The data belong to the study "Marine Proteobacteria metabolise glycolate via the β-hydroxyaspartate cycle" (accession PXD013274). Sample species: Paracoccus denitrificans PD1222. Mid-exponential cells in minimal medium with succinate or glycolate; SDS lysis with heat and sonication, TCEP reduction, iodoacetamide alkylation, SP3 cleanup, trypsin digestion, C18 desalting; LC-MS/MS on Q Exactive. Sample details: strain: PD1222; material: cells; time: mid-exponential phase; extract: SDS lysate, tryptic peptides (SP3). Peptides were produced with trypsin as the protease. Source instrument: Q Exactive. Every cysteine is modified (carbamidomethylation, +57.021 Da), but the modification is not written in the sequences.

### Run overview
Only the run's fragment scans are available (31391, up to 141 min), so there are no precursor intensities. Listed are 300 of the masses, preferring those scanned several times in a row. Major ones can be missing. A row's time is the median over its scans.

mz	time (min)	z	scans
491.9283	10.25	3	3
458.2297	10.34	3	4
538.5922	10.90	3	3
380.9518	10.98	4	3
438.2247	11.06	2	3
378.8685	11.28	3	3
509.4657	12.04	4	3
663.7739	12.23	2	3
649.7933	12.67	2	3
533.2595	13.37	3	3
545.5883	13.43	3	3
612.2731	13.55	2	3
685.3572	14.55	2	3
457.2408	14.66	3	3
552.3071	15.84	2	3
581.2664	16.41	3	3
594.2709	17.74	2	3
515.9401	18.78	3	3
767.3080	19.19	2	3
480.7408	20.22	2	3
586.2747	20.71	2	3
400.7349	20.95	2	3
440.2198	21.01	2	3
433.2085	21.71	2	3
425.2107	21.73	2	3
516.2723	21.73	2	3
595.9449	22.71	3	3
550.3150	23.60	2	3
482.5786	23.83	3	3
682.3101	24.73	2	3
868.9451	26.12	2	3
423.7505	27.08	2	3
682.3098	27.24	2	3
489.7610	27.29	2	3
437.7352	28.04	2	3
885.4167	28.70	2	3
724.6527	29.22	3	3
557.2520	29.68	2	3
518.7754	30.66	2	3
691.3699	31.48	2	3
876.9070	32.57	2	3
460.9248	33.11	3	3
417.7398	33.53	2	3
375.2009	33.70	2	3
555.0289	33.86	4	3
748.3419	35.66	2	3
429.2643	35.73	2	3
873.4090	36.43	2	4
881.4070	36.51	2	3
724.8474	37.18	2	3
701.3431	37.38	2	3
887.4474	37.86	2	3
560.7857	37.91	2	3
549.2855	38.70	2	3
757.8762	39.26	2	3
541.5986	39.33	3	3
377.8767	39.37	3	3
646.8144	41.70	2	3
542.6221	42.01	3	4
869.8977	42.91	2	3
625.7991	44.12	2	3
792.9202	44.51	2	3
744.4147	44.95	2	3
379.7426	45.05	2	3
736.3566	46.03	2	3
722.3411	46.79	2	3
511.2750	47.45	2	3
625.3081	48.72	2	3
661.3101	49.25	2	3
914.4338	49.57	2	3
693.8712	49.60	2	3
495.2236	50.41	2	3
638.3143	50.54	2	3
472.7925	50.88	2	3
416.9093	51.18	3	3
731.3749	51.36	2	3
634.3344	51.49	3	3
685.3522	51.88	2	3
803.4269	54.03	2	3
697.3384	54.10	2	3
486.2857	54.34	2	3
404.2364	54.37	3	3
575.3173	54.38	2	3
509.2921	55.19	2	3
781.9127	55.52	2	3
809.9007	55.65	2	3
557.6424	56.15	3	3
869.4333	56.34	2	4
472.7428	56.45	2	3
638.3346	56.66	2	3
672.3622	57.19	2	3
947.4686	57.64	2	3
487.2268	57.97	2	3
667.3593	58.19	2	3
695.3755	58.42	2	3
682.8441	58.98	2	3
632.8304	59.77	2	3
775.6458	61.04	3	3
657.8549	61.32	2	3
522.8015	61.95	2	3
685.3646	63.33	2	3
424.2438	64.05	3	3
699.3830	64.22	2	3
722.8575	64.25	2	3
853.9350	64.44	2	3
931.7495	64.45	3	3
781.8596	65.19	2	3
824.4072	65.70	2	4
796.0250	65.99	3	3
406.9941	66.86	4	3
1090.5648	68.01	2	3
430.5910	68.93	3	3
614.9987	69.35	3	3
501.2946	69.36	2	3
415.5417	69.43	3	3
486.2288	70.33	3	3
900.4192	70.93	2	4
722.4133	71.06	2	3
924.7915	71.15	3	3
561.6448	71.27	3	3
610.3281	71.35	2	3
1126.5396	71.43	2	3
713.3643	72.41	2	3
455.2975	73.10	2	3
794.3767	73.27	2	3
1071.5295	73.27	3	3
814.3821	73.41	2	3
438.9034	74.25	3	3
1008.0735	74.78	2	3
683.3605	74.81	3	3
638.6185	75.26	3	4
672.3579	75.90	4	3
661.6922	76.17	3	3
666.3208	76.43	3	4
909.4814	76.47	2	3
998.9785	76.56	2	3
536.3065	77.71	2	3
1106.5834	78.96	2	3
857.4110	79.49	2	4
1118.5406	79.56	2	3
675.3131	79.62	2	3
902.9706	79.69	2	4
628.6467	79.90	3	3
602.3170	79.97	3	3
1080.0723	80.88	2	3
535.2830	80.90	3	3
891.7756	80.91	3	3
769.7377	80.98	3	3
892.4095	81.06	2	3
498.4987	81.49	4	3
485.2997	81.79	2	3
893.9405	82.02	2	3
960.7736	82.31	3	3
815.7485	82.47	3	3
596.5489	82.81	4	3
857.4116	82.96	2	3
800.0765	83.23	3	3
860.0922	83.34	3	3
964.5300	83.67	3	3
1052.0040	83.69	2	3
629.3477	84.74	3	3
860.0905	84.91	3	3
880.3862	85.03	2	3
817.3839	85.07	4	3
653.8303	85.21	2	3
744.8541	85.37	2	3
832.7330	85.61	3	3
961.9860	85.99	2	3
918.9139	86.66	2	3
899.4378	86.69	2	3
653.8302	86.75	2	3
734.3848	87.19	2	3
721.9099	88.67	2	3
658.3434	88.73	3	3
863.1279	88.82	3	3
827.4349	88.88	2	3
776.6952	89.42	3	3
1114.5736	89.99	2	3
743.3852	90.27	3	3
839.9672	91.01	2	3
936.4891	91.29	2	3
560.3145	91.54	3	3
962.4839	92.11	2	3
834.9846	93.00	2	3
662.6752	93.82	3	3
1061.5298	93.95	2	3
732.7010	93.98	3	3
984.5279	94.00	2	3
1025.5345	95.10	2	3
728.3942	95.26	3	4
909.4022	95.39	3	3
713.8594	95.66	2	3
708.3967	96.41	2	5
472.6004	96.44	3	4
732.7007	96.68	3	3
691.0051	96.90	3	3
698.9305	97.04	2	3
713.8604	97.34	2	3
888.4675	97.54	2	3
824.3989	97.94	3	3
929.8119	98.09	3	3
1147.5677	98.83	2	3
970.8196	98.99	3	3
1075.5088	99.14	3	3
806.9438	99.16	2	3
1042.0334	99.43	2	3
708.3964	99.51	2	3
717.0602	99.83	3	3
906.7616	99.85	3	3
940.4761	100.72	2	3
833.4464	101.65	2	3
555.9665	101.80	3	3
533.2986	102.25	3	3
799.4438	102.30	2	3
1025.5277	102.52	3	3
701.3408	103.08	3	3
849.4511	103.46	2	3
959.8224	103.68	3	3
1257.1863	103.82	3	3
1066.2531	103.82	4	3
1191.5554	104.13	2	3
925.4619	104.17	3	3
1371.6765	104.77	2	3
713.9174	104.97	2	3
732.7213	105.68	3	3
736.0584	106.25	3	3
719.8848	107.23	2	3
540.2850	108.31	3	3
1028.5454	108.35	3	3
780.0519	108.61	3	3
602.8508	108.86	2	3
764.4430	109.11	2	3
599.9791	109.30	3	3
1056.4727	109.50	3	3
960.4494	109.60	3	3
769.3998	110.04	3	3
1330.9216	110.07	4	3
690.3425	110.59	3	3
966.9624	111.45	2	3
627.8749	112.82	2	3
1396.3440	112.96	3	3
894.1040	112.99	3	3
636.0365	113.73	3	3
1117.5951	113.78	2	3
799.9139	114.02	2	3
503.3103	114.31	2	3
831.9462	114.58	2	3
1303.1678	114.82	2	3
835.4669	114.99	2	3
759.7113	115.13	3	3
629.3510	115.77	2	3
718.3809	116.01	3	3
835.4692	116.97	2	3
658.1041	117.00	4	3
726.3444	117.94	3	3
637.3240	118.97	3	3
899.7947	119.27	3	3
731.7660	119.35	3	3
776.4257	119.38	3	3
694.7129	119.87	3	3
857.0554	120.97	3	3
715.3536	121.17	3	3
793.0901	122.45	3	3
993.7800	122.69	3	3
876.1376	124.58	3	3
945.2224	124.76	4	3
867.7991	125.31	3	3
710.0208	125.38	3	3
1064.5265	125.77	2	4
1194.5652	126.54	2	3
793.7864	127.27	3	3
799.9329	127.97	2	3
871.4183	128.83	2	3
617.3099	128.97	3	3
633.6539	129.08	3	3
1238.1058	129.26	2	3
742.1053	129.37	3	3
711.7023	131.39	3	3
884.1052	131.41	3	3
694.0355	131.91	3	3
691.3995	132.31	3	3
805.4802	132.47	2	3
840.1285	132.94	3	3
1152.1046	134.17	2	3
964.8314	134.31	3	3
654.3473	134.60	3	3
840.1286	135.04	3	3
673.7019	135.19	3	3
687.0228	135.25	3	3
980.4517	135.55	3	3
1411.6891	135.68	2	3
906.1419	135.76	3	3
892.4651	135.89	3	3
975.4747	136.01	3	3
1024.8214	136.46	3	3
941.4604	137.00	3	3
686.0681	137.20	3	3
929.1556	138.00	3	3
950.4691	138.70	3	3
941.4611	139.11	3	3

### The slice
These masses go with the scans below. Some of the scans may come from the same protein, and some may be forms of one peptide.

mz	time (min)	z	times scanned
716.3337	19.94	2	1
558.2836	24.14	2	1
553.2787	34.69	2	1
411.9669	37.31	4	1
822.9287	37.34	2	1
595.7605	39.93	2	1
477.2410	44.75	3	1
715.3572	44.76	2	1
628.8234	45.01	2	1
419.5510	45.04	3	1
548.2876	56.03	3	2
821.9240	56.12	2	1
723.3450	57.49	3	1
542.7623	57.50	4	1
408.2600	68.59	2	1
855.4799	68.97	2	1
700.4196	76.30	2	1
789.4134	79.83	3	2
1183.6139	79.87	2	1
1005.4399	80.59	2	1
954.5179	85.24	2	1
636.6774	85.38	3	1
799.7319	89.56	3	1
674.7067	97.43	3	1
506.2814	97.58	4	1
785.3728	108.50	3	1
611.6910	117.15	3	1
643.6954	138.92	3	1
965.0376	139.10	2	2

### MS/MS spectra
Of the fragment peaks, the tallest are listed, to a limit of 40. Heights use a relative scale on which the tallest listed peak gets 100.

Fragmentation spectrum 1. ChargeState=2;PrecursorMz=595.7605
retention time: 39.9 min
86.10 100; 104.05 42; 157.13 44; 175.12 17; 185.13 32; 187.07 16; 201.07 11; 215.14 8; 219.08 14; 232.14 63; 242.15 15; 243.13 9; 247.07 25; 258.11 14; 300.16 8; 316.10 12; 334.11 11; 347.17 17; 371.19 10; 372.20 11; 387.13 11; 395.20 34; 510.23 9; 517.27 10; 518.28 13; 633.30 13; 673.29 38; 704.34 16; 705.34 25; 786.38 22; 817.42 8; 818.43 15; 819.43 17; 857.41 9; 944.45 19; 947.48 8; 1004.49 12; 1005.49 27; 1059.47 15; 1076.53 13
Ions assigned: imm. L/I = 86.10; int(AI-CO) = 157.13; imm. M = 104.05; y5 = 673.29; y3 = 395.20; int(AI) = 185.13; b2 = 247.07; y6 = 786.38; y8 = 944.45; y1 = 175.12; y9 = 1059.47; a2 = 219.08; b3-H2O = 316.10; b3 = 334.11; b4-H2O = 387.13; y7 = 857.41; y4 = 510.23
Top candidate: MDSAIYDGYR - 99%
From: Biotin carboxylase (Pden_1271, A1B1I2)

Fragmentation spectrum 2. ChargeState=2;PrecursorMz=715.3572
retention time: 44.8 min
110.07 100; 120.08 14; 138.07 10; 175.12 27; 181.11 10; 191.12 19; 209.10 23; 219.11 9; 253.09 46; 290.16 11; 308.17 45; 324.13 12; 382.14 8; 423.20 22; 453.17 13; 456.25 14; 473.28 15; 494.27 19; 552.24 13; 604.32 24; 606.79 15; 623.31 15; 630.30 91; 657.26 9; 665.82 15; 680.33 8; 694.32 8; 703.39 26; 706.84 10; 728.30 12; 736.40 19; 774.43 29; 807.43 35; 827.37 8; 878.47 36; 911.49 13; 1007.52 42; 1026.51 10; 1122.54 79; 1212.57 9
Ions assigned: imm. H = 110.07; y11²⁺ = 630.30; y10 = 1122.54; int(HD) = 253.09; b3 = 308.17; y9 = 1007.52; y8 = 878.47; y7 = 807.43; y1 = 175.12; int(AH) = 209.10; b4 = 423.20; y6 = 736.40; y4 = 494.27; y12²⁺ = 665.82; imm. F = 120.08; int(AHDE) = 453.17; b5 = 552.24; int(AHD) = 324.13; b3-H2O = 290.16; prec-NH3²⁺ = 706.84; int(AH-CO) = 181.11; b7 = 694.32; int(HDE) = 382.14
Top candidate: VAHDEAALETAFR - 99%
From: Biotin carboxylase (Pden_1271, A1B1I2)
Probable co-eluting peptide: AFGEDHAVMGGLAR, 2+, precursor 715.85. Ions: b2 = 219.11; y5 = 473.28; y6 = 604.32; b6 = 657.26; y7 = 703.39; b7 = 728.30; y8 = 774.43; b8 = 827.37; y9 = 911.49; y10 = 1026.51; y12 = 1212.57

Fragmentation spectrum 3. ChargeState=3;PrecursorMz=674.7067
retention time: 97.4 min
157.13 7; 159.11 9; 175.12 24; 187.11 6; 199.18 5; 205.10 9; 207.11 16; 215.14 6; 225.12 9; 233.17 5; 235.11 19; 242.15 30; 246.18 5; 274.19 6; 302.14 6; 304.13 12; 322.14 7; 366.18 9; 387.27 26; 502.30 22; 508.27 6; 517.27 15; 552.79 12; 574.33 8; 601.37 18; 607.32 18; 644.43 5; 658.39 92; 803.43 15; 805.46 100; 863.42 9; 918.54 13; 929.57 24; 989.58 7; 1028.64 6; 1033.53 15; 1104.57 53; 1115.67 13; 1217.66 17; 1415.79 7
Ions assigned: y7 = 805.46; y6 = 658.39; b10 = 1104.57; b2 = 242.15; y3 = 387.27; y1 = 175.12; y4 = 502.30; y5 = 601.37; b5 = 607.32; b11 = 1217.66; b9²⁺ = 517.27; b9 = 1033.53; y8 = 918.54; b10²⁺ = 552.79; int(FG) = 205.10; b2-NH3 = 225.12; int(VEH) = 366.18; y13 = 1415.79; y9 = 989.58; y2 = 274.19; int(TEA) = 302.14; b9-H2O²⁺ = 508.27
Top candidate: LQVEHPVTEAIFGVDLVR - 99%
From: Biotin carboxylase (Pden_1271, A1B1I2)

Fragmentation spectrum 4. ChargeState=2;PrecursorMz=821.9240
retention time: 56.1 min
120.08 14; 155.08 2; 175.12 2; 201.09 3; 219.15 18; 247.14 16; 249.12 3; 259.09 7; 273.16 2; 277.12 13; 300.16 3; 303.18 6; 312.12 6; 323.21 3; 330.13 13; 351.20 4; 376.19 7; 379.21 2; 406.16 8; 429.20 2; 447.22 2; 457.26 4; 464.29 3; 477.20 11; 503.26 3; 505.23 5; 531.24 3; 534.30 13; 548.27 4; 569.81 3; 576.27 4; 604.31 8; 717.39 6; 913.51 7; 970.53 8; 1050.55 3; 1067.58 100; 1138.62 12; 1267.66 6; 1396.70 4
Ions assigned: y10 = 1067.58; a2 = 219.15; b2 = 247.14; imm. F = 120.08; int(FE) = 277.12; y10²⁺ = 534.30; int(EEA) = 330.13; y11 = 1138.62; int(FEEA) = 477.20; int(FEE) = 406.16; y9 = 970.53; y5 = 604.31; y8 = 913.51; b3 = 376.19; int(EE) = 259.09; y2 = 303.18; y12 = 1267.66; y6 = 717.39; int(EEA-H2O) = 312.12; b4 = 505.23; y13 = 1396.70; b5 = 576.27; a5 = 548.27; int(PGPV) = 351.20; y8²⁺ = 457.26; y10-NH3 = 1050.55; int(EA) = 201.09; int(PGPVI) = 464.29; int(FE-CO) = 249.12; y4 = 503.26; y11²⁺ = 569.81; y1 = 175.12; int(PG) = 155.08
Top candidate: VFEEAPGPVITAEQR - 99%
From: Biotin carboxylase (Pden_1271, A1B1I2)

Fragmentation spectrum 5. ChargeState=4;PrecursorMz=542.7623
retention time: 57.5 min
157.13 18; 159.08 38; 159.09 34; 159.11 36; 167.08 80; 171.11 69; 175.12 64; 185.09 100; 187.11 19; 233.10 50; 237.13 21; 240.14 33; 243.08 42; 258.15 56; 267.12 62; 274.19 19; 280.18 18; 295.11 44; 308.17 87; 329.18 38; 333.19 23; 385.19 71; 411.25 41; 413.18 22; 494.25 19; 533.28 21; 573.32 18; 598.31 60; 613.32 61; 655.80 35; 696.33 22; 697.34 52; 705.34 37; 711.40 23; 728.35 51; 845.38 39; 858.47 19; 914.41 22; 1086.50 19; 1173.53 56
Ions assigned: int(AVH) = 308.17; y1 = 175.12; y5 = 613.32; int(ASV) = 258.15; y11 = 1173.53; y6 = 728.35; a2 = 233.10; b2-H2O = 243.08; y3 = 411.25; int(GIAS) = 329.18; y13²⁺ = 705.34; y12²⁺ = 655.80; int(ASV-H2O) = 240.14; b4-H2O = 413.18; y13-H2O²⁺ = 696.33; y8 = 914.41; y10 = 1086.50; y2 = 274.19
Top candidate: EMGIASVAVHSTADADAMHVR - 99%
From: Biotin carboxylase (Pden_1271, A1B1I2)

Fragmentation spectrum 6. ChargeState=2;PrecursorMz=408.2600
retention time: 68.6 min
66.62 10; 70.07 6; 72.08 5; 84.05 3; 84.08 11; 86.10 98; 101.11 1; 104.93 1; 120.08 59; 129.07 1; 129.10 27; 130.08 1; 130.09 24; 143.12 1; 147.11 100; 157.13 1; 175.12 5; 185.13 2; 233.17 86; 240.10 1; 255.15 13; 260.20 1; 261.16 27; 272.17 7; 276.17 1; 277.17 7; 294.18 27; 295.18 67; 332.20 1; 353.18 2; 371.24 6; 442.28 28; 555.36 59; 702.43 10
Ions assigned: imm. L/I = 86.10; a2 = 233.17; imm. F = 120.08; y5 = 555.36; y4 = 442.28; b2 = 261.16; y2-NH3 = 255.15; y6 = 702.43; y2 = 272.17; y3 = 371.24; imm. P = 70.07; y1 = 175.12; imm. V = 72.08; int(LA) = 185.13; int(LA-CO) = 157.13; int(FLA) = 332.20
Top candidate: LFLAVPR - 99%
From: Putative esterase (Pden_2565, A1B558)

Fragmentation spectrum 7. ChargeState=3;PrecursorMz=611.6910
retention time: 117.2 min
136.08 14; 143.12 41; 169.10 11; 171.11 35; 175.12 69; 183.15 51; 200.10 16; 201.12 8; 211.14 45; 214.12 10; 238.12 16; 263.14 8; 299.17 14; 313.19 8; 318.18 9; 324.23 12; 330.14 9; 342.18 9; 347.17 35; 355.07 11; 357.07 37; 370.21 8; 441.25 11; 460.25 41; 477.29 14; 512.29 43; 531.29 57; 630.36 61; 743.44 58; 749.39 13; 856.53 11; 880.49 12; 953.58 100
Ions assigned: y9 = 953.58; y1 = 175.12; y6 = 630.36; y7 = 743.44; y5 = 531.29; int(LP-CO) = 183.15; int(LP) = 211.14; b6 = 512.29; a2 = 143.12; y4 = 460.25; b2 = 171.11; y3 = 347.17; int(AQ) = 200.10; b3 = 299.17; y9²⁺ = 477.29; b9-H2O = 749.39; int(LPL) = 324.23; b10 = 880.49; int(AP) = 169.10; b5 = 441.25; y8 = 856.53; int(AAA) = 214.12; y3-NH3 = 330.14; int(AQAA) = 342.18; b4 = 370.21; int(SL) = 201.12
Top candidate: VAQAAAPASLPLLVALGDR - 99%
From: Putative esterase (Pden_2565, A1B558)

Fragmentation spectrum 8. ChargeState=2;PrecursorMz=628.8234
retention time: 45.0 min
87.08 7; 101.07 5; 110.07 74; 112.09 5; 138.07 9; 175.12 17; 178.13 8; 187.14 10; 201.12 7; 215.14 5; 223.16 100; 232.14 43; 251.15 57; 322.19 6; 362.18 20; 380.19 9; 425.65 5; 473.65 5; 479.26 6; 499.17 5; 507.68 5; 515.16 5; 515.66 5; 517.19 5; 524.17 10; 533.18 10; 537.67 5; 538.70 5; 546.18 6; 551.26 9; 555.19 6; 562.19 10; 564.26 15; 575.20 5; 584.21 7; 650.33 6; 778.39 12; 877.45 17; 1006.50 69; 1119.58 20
Ions assigned: a2 = 223.16; imm. H = 110.07; y9 = 1006.50; b2 = 251.15; y2 = 232.14; y10 = 1119.58; b3-H2O = 362.18; y1 = 175.12; y8 = 877.45; y7 = 778.39; b3 = 380.19; y5 = 551.26; y6 = 650.33; b4 = 479.26; imm. R-NH3 = 112.09; imm. Q = 101.07
Top candidate: HIEVQVFGDGR - 99%
From: Biotin carboxylase (Pden_1271, A1B1I2)

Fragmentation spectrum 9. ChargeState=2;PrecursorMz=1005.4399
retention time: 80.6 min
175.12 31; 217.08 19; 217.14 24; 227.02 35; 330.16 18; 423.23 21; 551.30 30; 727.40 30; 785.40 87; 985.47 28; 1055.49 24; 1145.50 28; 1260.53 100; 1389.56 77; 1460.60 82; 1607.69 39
Ions assigned: y10 = 1260.53; y6 = 785.40; y12 = 1460.60; y11 = 1389.56; y13 = 1607.69; y1 = 175.12; y4 = 551.30; y9 = 1145.50; y8 = 985.47; a2 = 217.14; y3 = 423.23
Top candidate: LMGTFAEDCAEAYQFTR - 99%
From: Acetyl-CoA acetyltransferase (Pden_2907, A1B647)

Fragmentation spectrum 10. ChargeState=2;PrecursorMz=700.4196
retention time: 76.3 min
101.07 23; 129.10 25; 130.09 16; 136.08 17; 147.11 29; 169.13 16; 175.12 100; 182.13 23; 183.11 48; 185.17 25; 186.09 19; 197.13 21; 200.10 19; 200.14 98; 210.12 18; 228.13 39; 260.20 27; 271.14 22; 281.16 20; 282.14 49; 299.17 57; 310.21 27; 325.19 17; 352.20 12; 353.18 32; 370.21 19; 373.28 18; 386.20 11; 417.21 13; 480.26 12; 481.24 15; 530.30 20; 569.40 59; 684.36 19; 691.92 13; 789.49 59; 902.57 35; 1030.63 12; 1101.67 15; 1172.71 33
Ions assigned: a2 = 200.14; y7 = 789.49; y5 = 569.40; b3 = 299.17; b3-NH3 = 282.14; b2 = 228.13; y8 = 902.57; y11 = 1172.71; b4-NH3 = 353.18; y1 = 147.11; int(PVI) = 310.21; y2 = 260.20; y1-H2O = 129.10; a1 = 101.07; int(AAQ) = 271.14; int(PV) = 197.13; b3-H2O = 281.16; int(AQ) = 200.10; b4 = 370.21; y3 = 373.28; b2-H2O = 210.12; imm. Y = 136.08; int(PV-CO) = 169.13; y1-NH3 = 130.09; y10 = 1101.67; b5-NH3 = 481.24; int(GYPV) = 417.21; b5-H2O = 480.26; y9 = 1030.63; b4-H2O = 352.20
Top candidate: QVAAQIGYPVIIK - 99%
From: Biotin carboxylase (Pden_1271, A1B1I2)

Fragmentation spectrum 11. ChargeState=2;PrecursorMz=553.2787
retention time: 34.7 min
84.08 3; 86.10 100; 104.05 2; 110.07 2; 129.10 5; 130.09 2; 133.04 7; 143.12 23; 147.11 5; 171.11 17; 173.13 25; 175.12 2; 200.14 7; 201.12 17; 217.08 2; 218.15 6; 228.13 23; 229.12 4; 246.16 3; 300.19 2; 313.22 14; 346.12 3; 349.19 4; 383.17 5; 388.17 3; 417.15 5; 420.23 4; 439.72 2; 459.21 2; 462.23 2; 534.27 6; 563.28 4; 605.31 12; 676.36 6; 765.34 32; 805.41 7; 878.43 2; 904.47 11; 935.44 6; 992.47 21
Ions assigned: imm. L/I = 86.10; y7 = 765.34; a2 = 143.12; b3 = 228.13; y10 = 992.47; y2-NH3 = 201.12; b2 = 171.11; y6 = 605.31; a3 = 200.14; imm. C(cam) = 133.04; y2 = 218.15; y5 = 534.27; y9 = 935.44; y1 = 147.11; int(CANA) = 417.15; y1-H2O = 129.10; y7²⁺ = 383.17; y3 = 349.19; y4 = 420.23; int(CAN) = 346.12; imm. K-NH3 = 84.08; int(GGIC) = 388.17; y1-NH3 = 130.09; y8 = 878.43; int(ICAN) = 459.21; y8²⁺ = 439.72; imm. M = 104.05
Top candidate: IGGICANAMAK - 99%
From: Biotin carboxylase (Pden_1271, A1B1I2)
Probable co-eluting peptide: TVVELTSEAR, 2+, precursor 552.80. Ions: y1 = 175.12; y2 = 246.16; b3 = 300.19; y4 = 462.23; y5 = 563.28; y6 = 676.36; y7 = 805.41; y8 = 904.47

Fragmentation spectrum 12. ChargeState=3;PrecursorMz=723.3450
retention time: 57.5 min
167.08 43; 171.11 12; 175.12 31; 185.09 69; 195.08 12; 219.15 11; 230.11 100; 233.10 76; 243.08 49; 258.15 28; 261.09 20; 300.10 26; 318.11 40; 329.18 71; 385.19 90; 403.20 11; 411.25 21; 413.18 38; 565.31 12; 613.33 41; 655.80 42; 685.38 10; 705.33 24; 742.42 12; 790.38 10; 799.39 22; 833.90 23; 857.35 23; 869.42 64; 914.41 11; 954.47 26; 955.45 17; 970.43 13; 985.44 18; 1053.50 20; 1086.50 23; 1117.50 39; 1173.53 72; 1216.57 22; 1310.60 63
Same neutral mass as scan 5, in a different charge state and at about the same time. Recurring here: scan 5's y1, y3, y5, y8, y10, y11, y12²⁺ and y13²⁺.
Ions assigned: a2 = 233.10; y11 = 1173.53; int(GIAS) = 329.18; y17²⁺ = 869.42; y12 = 1310.60; b2-H2O = 243.08; y12²⁺ = 655.80; y5 = 613.33; b3 = 318.11; b4-H2O = 413.18; y1 = 175.12; int(ASV) = 258.15; b3-H2O = 300.10; y19²⁺ = 954.47; y13²⁺ = 705.33; y16²⁺ = 833.90; y10 = 1086.50; y7 = 799.39; y3 = 411.25; b2 = 261.09; y9 = 985.44; int(GI) = 171.11; y8 = 914.41; y15²⁺ = 790.38
Top candidate: EMGIASVAVHSTADADAMHVR - 99%
From: Biotin carboxylase (Pden_1271, A1B1I2)

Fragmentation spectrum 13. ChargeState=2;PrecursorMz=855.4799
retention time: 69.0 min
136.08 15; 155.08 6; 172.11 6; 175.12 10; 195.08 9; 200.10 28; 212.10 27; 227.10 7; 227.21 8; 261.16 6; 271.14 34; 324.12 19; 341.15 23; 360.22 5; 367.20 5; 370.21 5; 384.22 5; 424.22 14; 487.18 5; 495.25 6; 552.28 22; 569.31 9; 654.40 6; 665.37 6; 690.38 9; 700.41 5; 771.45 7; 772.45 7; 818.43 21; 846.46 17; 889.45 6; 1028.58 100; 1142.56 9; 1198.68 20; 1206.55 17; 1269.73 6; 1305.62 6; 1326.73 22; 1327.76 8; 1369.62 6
Ions assigned: y11 = 1028.58; b3 = 271.14; b2 = 200.10; b7-NH3 = 552.28; y15 = 1326.73; y9 = 818.43; y13 = 1198.68; prec-H2O²⁺ = 846.46; b5-NH3 = 424.22; y7 = 690.38; b7 = 569.31; y14 = 1269.73; y2 = 261.16; a2 = 172.11; b6-NH3 = 495.25; b4 = 384.22; b4-NH3 = 367.20; y3 = 360.22
Top candidate: QAALGAGLPLGAGATTVNK - 99%
From: Acetyl-CoA acetyltransferase (Pden_2907, A1B647)

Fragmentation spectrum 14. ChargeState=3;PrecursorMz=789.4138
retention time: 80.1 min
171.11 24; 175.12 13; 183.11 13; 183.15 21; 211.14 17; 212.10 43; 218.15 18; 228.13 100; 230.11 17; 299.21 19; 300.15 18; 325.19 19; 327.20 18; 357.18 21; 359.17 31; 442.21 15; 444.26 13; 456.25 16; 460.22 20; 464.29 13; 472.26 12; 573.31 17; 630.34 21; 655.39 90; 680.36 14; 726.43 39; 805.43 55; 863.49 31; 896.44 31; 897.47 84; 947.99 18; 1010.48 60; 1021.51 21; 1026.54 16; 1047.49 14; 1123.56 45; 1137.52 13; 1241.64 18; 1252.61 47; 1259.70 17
Ions assigned: int(GGL) = 228.13; y7 = 655.39; y18²⁺ = 897.47; y16²⁺ = 805.43; int(PN) = 212.10; y8 = 726.43; int(PNF) = 359.17; b17-NH3²⁺ = 896.44; y9 = 863.49; int(GL) = 171.11; a2 = 183.15; int(PNFT) = 460.22; b3 = 325.19; y12 = 1241.64; int(GLGV) = 327.20; y19²⁺ = 947.99; b2 = 211.14; b5 = 573.31; y10 = 1026.54; int(PGTIS) = 456.25; a4 = 444.26; y1 = 175.12; b4 = 472.26
Top candidate: LPNFTPSPGTISQYHAPGGLGVR - 99%
From: Biotin carboxylase (Pden_1271, A1B1I2)

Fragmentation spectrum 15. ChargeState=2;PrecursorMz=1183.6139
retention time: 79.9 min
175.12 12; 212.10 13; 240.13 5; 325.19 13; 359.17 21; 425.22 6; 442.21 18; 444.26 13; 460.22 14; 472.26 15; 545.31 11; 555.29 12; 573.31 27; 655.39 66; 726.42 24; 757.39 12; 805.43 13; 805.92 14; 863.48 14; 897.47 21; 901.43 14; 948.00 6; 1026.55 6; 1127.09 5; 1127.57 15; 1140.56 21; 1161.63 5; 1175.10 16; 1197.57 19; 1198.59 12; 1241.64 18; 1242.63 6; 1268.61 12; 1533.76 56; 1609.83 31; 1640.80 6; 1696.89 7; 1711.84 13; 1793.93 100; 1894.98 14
The same neutral mass as scan 14, at another charge and at about the same time. Recurring here: that scan's y7, y8, y9, y10, y12, y16²⁺, y18²⁺ and y19²⁺.
Ions assigned: y18 = 1793.93; y7 = 655.39; y16 = 1609.83; b5 = 573.31; y8 = 726.42; int(PNF) = 359.17; y18²⁺ = 897.47; y12 = 1241.64; prec-NH3²⁺ = 1175.10; b4 = 472.26; int(PNFT) = 460.22; y16²⁺ 13C = 805.92; y9 = 863.48; y19 = 1894.98; a4 = 444.26; int(PN) = 212.10; b3 = 325.19; y16²⁺ = 805.43; b16 = 1711.84; b5-H2O = 555.29; b7 = 757.39; y1 = 175.12; a5 = 545.31; y17 = 1696.89; b15 = 1640.80; y10 = 1026.55; y19²⁺ = 948.00; y22²⁺ = 1127.09
Top candidate: LPNFTPSPGTISQYHAPGGLGVR - 99%
From: Biotin carboxylase (Pden_1271, A1B1I2)

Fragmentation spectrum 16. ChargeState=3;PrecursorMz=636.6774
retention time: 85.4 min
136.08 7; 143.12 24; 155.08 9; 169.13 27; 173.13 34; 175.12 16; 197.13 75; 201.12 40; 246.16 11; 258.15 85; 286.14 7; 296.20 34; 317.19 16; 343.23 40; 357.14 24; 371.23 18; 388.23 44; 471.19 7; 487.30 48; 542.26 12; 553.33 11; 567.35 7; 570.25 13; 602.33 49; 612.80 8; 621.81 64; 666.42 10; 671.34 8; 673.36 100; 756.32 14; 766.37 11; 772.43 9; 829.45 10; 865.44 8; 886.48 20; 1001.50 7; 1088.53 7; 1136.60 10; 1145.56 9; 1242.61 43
Ions assigned: y7 = 673.36; b3 = 258.15; int(PV) = 197.13; y14²⁺ = 621.81; y6 = 602.33; y5 = 487.30; y4 = 388.23; y14 = 1242.61; b2 = 201.12; a4 = 343.23; a2 = 173.13; int(PVV) = 296.20; int(PV-CO) = 169.13; int(PGSD) = 357.14; y10 = 886.48; b4 = 371.23; y3 = 317.19; y1 = 175.12; y2 = 246.16; b13 = 1136.60; b7 = 666.42; y9 = 829.45; y8 = 772.43; y13 = 1145.56; int(PG) = 155.08; y14-H2O²⁺ = 612.80; y15²⁺ = 671.34; y11 = 1001.50; int(PGSDGG) = 471.19; b6 = 567.35; y12 = 1088.53; int(VAD) = 286.14
Top candidate: SLGIPVVPGSDGGVADVAAAR - 99%
From: Biotin carboxylase (Pden_1271, A1B1I2)

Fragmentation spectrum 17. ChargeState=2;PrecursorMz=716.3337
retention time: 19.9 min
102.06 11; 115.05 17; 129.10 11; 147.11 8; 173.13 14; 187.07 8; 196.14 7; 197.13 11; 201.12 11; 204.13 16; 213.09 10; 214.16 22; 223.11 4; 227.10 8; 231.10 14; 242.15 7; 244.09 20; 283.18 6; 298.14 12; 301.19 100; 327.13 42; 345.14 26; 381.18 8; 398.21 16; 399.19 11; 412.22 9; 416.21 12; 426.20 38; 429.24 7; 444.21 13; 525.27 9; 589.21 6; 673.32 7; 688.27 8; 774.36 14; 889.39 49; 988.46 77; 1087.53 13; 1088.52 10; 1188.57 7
Ions assigned: y3 = 301.19; y9 = 988.46; y8 = 889.39; b4-H2O = 327.13; b5-H2O = 426.20; b4 = 345.14; b3 = 244.09; b2 = 115.05; y2 = 204.13; y7 = 774.36; int(ET) = 231.10; int(TV-CO) = 173.13; y10 = 1087.53; b5 = 444.21; a5 = 416.21; int(TV) = 201.12; y1-H2O = 129.10; imm. E = 102.06; int(ET-H2O) = 213.09; y4-NH3 = 412.22; b6-H2O = 525.27; int(GE) = 187.07; y1 = 147.11; y11 = 1188.57; y4 = 429.24; y6 = 673.32; y3-H2O = 283.18
Top candidate: GGETVVDTDEQPGK - 99%
From: Acetyl-CoA acetyltransferase (Pden_2907, A1B647)

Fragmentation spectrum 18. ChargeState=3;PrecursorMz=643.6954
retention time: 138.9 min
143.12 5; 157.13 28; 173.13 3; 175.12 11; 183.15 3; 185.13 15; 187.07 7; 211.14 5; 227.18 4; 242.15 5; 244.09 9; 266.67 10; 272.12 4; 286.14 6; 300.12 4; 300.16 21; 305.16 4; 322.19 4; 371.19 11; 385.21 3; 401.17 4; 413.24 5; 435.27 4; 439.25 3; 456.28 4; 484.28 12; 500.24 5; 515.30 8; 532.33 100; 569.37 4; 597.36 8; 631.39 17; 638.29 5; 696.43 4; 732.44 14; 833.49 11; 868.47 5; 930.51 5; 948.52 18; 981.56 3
Ions assigned: y4 = 532.33; a2 = 157.13; int(LGE) = 300.16; y8 = 948.52; y5 = 631.39; b2 = 185.13; y6 = 732.44; b5 = 484.28; y7 = 833.49; y1 = 175.12; b4 = 371.19; y4²⁺ = 266.67; y4-NH3 = 515.30; b6 = 597.36; int(GE) = 187.07; int(DGI) = 286.14; int(LGEL) = 413.24; b9 = 868.47; y8-H2O = 930.51; b3 = 242.15; int(PL) = 211.14; y3 = 435.27; int(DGID) = 401.17; y2 = 322.19; b7 = 696.43; int(VDG) = 272.12; a5 = 456.28; y2-NH3 = 305.16; int(LI) = 227.18; a6 = 569.37; int(PL-CO) = 183.15; b10 = 981.56; int(IVDG) = 385.21
Top candidate: ALGELIVDGIDTTVPLFR - 99%
From: Biotin carboxylase (Pden_1271, A1B1I2)

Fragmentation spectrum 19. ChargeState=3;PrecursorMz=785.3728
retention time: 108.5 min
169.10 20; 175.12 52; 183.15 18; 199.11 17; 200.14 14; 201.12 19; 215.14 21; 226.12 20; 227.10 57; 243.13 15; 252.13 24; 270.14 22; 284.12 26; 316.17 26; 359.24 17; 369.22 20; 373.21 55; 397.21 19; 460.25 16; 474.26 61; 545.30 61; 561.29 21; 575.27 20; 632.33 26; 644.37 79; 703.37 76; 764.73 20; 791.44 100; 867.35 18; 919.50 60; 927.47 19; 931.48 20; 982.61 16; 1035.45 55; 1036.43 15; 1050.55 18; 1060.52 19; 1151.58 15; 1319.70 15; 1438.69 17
Ions assigned: y7 = 791.44; y6 = 644.37; y4 = 474.26; y5 = 545.30; y8 = 919.50; b12 = 1035.45; y1 = 175.12; int(GPP) = 252.13; int(PAT) = 270.14; int(PA) = 169.10; int(GPA) = 226.12; y18²⁺ = 927.47; b10 = 867.35; y9 = 1050.55; y3 = 359.24; y8²⁺ = 460.25; y12 = 1319.70; y10 = 1151.58
Top candidate: SGSDGPPPDGPAPATMQFVADLAR - 99%
From: Putative esterase (Pden_2565, A1B558)

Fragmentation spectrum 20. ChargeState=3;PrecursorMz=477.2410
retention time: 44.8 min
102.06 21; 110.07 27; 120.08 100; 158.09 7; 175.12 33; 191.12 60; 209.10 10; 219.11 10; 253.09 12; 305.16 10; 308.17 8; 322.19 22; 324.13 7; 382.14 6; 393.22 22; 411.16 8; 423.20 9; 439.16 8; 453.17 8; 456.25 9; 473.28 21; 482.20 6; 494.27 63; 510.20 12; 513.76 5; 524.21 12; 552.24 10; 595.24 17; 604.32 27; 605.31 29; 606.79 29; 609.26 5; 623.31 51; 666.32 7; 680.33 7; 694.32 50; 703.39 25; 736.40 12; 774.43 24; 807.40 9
Same neutral mass as scan 2, in a different charge state and at about the same time. The peaks in common include that scan's b3, b4, b5, b7, y1, y4 and y6.
Ions assigned: imm. F = 120.08; y4 = 494.27; y5 = 623.31; b7 = 694.32; y1 = 175.12; y5-H2O = 605.31; imm. H = 110.07; y2 = 322.19; y3 = 393.22; imm. E = 102.06; int(HD) = 253.09; y6 = 736.40; b5 = 552.24; y2-NH3 = 305.16; int(AH) = 209.10; b8 = 807.40; b4 = 423.20; int(AHDE) = 453.17; b3 = 308.17; int(AHD) = 324.13; a7 = 666.32; y1-NH3 = 158.09; int(HDE) = 382.14
Top candidate: VAHDEAALETAFR - 99%
From: Biotin carboxylase (Pden_1271, A1B1I2)
Probable co-eluting peptide: AFGEDHAVMGGLAR, 3+, precursor 477.57. Ions: b2 = 219.11; y5 = 473.28; y6 = 604.32; y7 = 703.39; y8 = 774.43

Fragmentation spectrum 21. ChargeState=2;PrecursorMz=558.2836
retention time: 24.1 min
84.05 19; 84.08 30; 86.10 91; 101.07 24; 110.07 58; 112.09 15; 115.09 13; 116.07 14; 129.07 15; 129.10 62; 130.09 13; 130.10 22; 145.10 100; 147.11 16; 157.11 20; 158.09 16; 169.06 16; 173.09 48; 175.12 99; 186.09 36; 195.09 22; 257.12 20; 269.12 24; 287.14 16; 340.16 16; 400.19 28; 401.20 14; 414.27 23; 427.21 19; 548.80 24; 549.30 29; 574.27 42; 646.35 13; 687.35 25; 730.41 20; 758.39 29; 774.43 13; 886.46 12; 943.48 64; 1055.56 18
Ions assigned: a2 = 145.10; y1 = 175.12; imm. L/I = 86.10; y9 = 943.48; imm. H = 110.07; b2 = 173.09; y4 = 574.27; int(AGG) = 186.09; y6 = 758.39; y5 = 687.35; int(AG-CO) = 101.07; b4-H2O = 269.12; y1-H2O = 157.11; int(AGGA) = 257.12; y3 = 427.21; b4 = 287.14; b5-H2O = 340.16; y1-NH3 = 158.09; int(AG) = 129.07; imm. R-NH3 = 112.09; y8 = 886.46
Top candidate: TAGGAAIFHDR - 99%
From: Putative esterase (Pden_2565, A1B558)

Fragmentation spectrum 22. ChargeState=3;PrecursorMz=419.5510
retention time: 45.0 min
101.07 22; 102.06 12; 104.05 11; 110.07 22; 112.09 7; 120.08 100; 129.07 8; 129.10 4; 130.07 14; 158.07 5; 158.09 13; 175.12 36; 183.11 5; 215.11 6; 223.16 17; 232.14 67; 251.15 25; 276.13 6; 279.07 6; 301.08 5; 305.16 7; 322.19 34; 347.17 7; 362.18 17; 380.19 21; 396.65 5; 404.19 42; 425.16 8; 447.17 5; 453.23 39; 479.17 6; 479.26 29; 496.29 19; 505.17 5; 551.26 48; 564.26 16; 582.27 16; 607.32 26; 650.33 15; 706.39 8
The same neutral mass as scan 8, at another charge and at about the same time. Shared peaks include scan 8's b2, b3, b4, y1, y2, y5 and y6.
Ions assigned: imm. F = 120.08; y2 = 232.14; y5 = 551.26; y4 = 404.19; y1 = 175.12; b4 = 479.26; b5 = 607.32; b2 = 251.15; imm. H = 110.07; imm. Q = 101.07; b3 = 380.19; b3-H2O = 362.18; a2 = 223.16; y6 = 650.33; y1-NH3 = 158.09; imm. E = 102.06; b6 = 706.39; imm. R-NH3 = 112.09; y3 = 347.17; y5²⁺ = 276.13; y2-NH3 = 215.11
Top candidate: HIEVQVFGDGR - 99%
From: Biotin carboxylase (Pden_1271, A1B1I2)

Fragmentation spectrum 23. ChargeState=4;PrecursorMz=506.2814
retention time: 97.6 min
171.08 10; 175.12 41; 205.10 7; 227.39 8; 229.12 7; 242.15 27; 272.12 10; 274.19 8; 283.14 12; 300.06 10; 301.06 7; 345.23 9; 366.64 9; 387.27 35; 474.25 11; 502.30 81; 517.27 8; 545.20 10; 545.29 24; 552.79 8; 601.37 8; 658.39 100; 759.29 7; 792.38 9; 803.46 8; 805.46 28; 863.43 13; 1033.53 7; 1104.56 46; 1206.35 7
Same neutral mass as scan 3, at another charge and at about the same time. The peaks in common include that scan's b10²⁺, y1, y2, y3, y4, y5, y6 and y7.
Ions assigned: y6 = 658.39; y4 = 502.30; b10 = 1104.56; y1 = 175.12; y3 = 387.27; y7 = 805.46; b2 = 242.15; int(GVD) = 272.12; b7 = 803.46; y2 = 274.19; b9²⁺ = 517.27; y5 = 601.37; b10²⁺ = 552.79; int(FG) = 205.10; b9 = 1033.53; int(VE) = 229.12
Top candidate: LQVEHPVTEAIFGVDLVR - 99%
From: Biotin carboxylase (Pden_1271, A1B1I2)

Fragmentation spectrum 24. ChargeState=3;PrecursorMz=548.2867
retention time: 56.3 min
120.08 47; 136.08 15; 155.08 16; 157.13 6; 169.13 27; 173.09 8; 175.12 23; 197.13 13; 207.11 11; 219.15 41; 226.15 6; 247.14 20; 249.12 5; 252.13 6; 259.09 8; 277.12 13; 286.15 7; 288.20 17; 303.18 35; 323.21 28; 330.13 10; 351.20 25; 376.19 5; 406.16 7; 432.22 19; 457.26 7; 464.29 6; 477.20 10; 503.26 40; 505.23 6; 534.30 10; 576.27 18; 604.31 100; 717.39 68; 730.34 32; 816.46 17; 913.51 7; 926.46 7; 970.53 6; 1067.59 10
Same neutral mass as scan 4, at another charge and at about the same time. The peaks in common include that scan's y4, y5, y6, y8, y8²⁺, y9, y10 and y10²⁺.
Ions assigned: y5 = 604.31; y6 = 717.39; imm. F = 120.08; a2 = 219.15; y4 = 503.26; y2 = 303.18; b7 = 730.34; int(PV-CO) = 169.13; int(PGPV) = 351.20; y1 = 175.12; b2 = 247.14; y3 = 432.22; b5 = 576.27; y7 = 816.46; int(PG) = 155.08; int(PV) = 197.13; int(FE) = 277.12; y10 = 1067.59; int(FEEA) = 477.20; int(EEA) = 330.13; y10²⁺ = 534.30; int(TA) = 173.09; int(EE) = 259.09; b9 = 926.46; y2-NH3 = 286.15; y8 = 913.51; y8²⁺ = 457.26; int(FEE) = 406.16; y9 = 970.53; int(PGPVI) = 464.29; y4²⁺ = 252.13; b4 = 505.23; int(FE-CO) = 249.12; b3 = 376.19
Top candidate: VFEEAPGPVITAEQR - 99%
From: Biotin carboxylase (Pden_1271, A1B1I2)

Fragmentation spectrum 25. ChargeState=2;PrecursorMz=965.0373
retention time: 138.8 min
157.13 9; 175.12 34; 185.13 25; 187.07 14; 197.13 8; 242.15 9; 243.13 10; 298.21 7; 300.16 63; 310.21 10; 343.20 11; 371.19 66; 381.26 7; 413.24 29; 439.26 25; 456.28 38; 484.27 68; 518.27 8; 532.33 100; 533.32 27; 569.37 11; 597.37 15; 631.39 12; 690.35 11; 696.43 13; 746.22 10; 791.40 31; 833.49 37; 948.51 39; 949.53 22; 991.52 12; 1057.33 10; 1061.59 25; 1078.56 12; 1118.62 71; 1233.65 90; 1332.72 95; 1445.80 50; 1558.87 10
Same neutral mass as scan 18, in a different charge state and at about the same time. Shared peaks include scan 18's b5, b6, b7, y1, y4, y5, y7 and y8.
Ions assigned: y4 = 532.33; y12 = 1332.72; y11 = 1233.65; y10 = 1118.62; b5 = 484.27; b4 = 371.19; int(LGE) = 300.16; y13 = 1445.80; y8 = 948.51; a5 = 456.28; y7 = 833.49; y1 = 175.12; int(LGEL) = 413.24; b2 = 185.13; y9 = 1061.59; b6 = 597.37; int(GE) = 187.07; b7 = 696.43; y5 = 631.39; a6 = 569.37; a4 = 343.20; y14 = 1558.87; int(EL) = 243.13; int(VPL) = 310.21; a2 = 157.13; b3 = 242.15; int(VP) = 197.13
Top candidate: ALGELIVDGIDTTVPLFR - 99%
From: Biotin carboxylase (Pden_1271, A1B1I2)

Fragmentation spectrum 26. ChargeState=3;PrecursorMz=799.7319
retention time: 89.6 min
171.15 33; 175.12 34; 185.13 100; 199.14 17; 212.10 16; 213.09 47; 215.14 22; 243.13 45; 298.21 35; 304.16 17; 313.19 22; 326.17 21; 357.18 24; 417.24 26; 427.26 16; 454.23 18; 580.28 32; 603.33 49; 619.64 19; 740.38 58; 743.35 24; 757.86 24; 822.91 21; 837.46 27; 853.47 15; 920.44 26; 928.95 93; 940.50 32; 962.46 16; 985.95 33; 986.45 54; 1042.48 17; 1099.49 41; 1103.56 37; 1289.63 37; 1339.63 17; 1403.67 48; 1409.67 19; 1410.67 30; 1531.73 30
Ions assigned: b2 = 185.13; y15²⁺ = 928.95; y5 = 740.38; y4 = 603.33; y11 = 1403.67; int(PD) = 213.09; int(IE) = 243.13; y10 = 1289.63; y8 = 1103.56; b3 = 298.21; y1 = 175.12; y7 = 940.50; y12 = 1531.73; y3 = 417.24; y15-NH3²⁺ = 920.44; int(IEN) = 357.18; y12-NH3²⁺ = 757.86; int(IE-CO) = 215.14; y13²⁺ = 822.91; int(PDI) = 326.17; int(IENP) = 454.23; y2 = 304.16; int(NP) = 212.10; b4 = 427.26; y6 = 853.47
Top candidate: ALIENPDIQNGEYSIHWLER - 99%
From: Biotin carboxylase (Pden_1271, A1B1I2)

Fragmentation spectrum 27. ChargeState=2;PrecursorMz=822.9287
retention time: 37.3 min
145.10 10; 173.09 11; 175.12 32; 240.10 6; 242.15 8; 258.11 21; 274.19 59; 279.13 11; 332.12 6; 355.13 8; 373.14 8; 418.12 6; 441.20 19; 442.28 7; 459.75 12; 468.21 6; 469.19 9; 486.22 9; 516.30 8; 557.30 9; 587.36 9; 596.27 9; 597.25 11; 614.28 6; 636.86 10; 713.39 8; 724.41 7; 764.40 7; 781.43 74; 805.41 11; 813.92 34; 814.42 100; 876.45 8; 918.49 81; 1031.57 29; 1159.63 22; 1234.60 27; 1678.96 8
Ions assigned: prec-NH3²⁺ = 814.42; y8 = 918.49; y7 = 781.43; y2 = 274.19; prec-H2O²⁺ = 813.92; y1 = 175.12; y9 = 1031.57; y10 = 1159.63; b2 = 258.11; y8²⁺ = 459.75; b5-NH3 = 597.25; y11²⁺ = 636.86; b4 = 486.22; b4-NH3 = 469.19; y5 = 587.36; b5-H2O = 596.27; b3 = 373.14; b3-H2O = 355.13; int(LQ) = 242.15; y6 = 724.41; y7-NH3 = 764.40; b2-H2O = 240.10; b4-H2O = 468.21; b5 = 614.28
Top candidate: QEDLQIHGHAIEVR - 99%
From: Biotin carboxylase (Pden_1271, A1B1I2)

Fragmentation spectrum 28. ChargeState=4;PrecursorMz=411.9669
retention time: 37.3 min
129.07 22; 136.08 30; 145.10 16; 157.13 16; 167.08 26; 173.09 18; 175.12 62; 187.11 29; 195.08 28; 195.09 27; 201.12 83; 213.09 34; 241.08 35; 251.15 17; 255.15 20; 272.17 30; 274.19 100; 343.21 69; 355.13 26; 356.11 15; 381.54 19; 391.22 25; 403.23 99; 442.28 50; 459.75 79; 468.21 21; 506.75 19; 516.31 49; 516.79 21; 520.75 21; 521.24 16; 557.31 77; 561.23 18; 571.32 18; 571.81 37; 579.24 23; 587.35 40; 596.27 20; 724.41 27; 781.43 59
The same neutral mass as scan 27, at another charge and at about the same time. Recurring here: that scan's y1, y2, y5, y6, y7 and y8²⁺.
Ions assigned: y2 = 274.19; y3 = 403.23; y8²⁺ = 459.75; y1 = 175.12; y7 = 781.43; y4 = 516.31; y5 = 587.35; y10-NH3²⁺ = 571.81; b2-NH3 = 241.08; y6 = 724.41; int(HG) = 195.09; b3-H2O = 355.13; y7²⁺ = 391.22; b9-H2O²⁺ = 520.75; b4-H2O = 468.21; b5-H2O = 596.27; y10-H2O²⁺ = 571.32; int(IH) = 251.15; b9-NH3²⁺ = 521.24; b3-NH3 = 356.11
Top candidate: QEDLQIHGHAIEVR - 99%
From: Biotin carboxylase (Pden_1271, A1B1I2)
Probable co-eluting peptide: TAADYGVDVAPR, 3+, precursor 412.21. Ions: b2 = 173.09; y2 = 272.17; y3 = 343.21; y4 = 442.28; y5 = 557.31; b6 = 579.24

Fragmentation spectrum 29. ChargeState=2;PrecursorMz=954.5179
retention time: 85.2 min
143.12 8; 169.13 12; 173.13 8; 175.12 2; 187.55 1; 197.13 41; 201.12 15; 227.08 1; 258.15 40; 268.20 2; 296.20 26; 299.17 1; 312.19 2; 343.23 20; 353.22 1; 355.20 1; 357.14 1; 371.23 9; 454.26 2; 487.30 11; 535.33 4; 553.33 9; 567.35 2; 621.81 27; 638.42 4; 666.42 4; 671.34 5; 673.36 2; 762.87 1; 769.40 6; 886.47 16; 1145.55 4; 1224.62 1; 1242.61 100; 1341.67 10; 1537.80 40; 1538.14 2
Same neutral mass as scan 16, at another charge and at about the same time. Shared peaks include scan 16's y1, y5, y7, y10, y13, y14, y14²⁺ and y15²⁺.
Ions assigned: y14 = 1242.61; int(PV) = 197.13; y17 = 1537.80; b3 = 258.15; y14²⁺ = 621.81; int(PVV) = 296.20; a4 = 343.23; y10 = 886.47; b2 = 201.12; int(PV-CO) = 169.13; y5 = 487.30; y15 = 1341.67; b4 = 371.23; a2 = 173.13; y17²⁺ = 769.40; y15²⁺ = 671.34; y13 = 1145.55; b7 = 666.42; a7 = 638.42; y7 = 673.36; y1 = 175.12; b6 = 567.35; b4-H2O = 353.22; int(PGSD) = 357.14
Top candidate: SLGIPVVPGSDGGVADVAAAR - 99%
From: Biotin carboxylase (Pden_1271, A1B1I2)

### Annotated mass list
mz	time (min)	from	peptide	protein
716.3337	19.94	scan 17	GGETVVDTDEQPGK	Acetyl-CoA acetyltransferase (A1B647)
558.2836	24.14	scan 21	TAGGAAIFHDR	Putative esterase (A1B558)
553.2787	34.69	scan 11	IGGICANAMAK	Biotin carboxylase (A1B1I2)
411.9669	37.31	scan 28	QEDLQIHGHAIEVR	Biotin carboxylase (A1B1I2)
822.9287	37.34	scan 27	QEDLQIHGHAIEVR	Biotin carboxylase (A1B1I2)
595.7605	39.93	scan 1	MDSAIYDGYR	Biotin carboxylase (A1B1I2)
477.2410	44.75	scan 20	VAHDEAALETAFR	Biotin carboxylase (A1B1I2)
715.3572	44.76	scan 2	VAHDEAALETAFR	Biotin carboxylase (A1B1I2)
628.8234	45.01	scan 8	HIEVQVFGDGR	Biotin carboxylase (A1B1I2)
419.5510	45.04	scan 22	HIEVQVFGDGR	Biotin carboxylase (A1B1I2)
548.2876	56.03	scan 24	VFEEAPGPVITAEQR	Biotin carboxylase (A1B1I2)
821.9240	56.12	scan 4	VFEEAPGPVITAEQR	Biotin carboxylase (A1B1I2)
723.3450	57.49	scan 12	EMGIASVAVHSTADADAMHVR	Biotin carboxylase (A1B1I2)
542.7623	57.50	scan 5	EMGIASVAVHSTADADAMHVR	Biotin carboxylase (A1B1I2)
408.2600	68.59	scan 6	LFLAVPR	Putative esterase (A1B558)
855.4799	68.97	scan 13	QAALGAGLPLGAGATTVNK	Acetyl-CoA acetyltransferase (A1B647)
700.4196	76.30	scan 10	QVAAQIGYPVIIK	Biotin carboxylase (A1B1I2)
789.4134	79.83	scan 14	LPNFTPSPGTISQYHAPGGLGVR	Biotin carboxylase (A1B1I2)
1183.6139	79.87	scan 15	LPNFTPSPGTISQYHAPGGLGVR	Biotin carboxylase (A1B1I2)
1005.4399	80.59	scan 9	LMGTFAEDCAEAYQFTR	Acetyl-CoA acetyltransferase (A1B647)
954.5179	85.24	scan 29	SLGIPVVPGSDGGVADVAAAR	Biotin carboxylase (A1B1I2)
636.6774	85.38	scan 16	SLGIPVVPGSDGGVADVAAAR	Biotin carboxylase (A1B1I2)
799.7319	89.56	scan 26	ALIENPDIQNGEYSIHWLER	Biotin carboxylase (A1B1I2)
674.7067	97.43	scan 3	LQVEHPVTEAIFGVDLVR	Biotin carboxylase (A1B1I2)
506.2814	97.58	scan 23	LQVEHPVTEAIFGVDLVR	Biotin carboxylase (A1B1I2)
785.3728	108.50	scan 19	SGSDGPPPDGPAPATMQFVADLAR	Putative esterase (A1B558)
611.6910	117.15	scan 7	VAQAAAPASLPLLVALGDR	Putative esterase (A1B558)
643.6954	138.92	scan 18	ALGELIVDGIDTTVPLFR	Biotin carboxylase (A1B1I2)
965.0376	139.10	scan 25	ALGELIVDGIDTTVPLFR	Biotin carboxylase (A1B1I2)

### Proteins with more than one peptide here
- Scans 1, 2, 3, 4, 5, 8, 10, 11, 12, 14, 15, 16, 18, 20, 22, 23, 24, 25, 26, 27, 28 and 29: 13 peptides of Biotin carboxylase (Pden_1271, A1B1I2). These scans cover residues 23-43, 125-158, 170-182, 208-218, 238-252, 255-265, 292-309, 324-337, 343-375 and 404-441 of its 450 residues.
- Scans 6, 7, 19 and 21: 4 peptides of Putative esterase (Pden_2565, A1B558). These scans cover residues 43-49, 125-135, 198-216 and 220-243 of its 277 residues.
- Scans 9, 13 and 17: 3 peptides of Acetyl-CoA acetyltransferase (Pden_2907, A1B647). These scans cover residues 68-86, 157-173 and 209-222 of its 393 residues.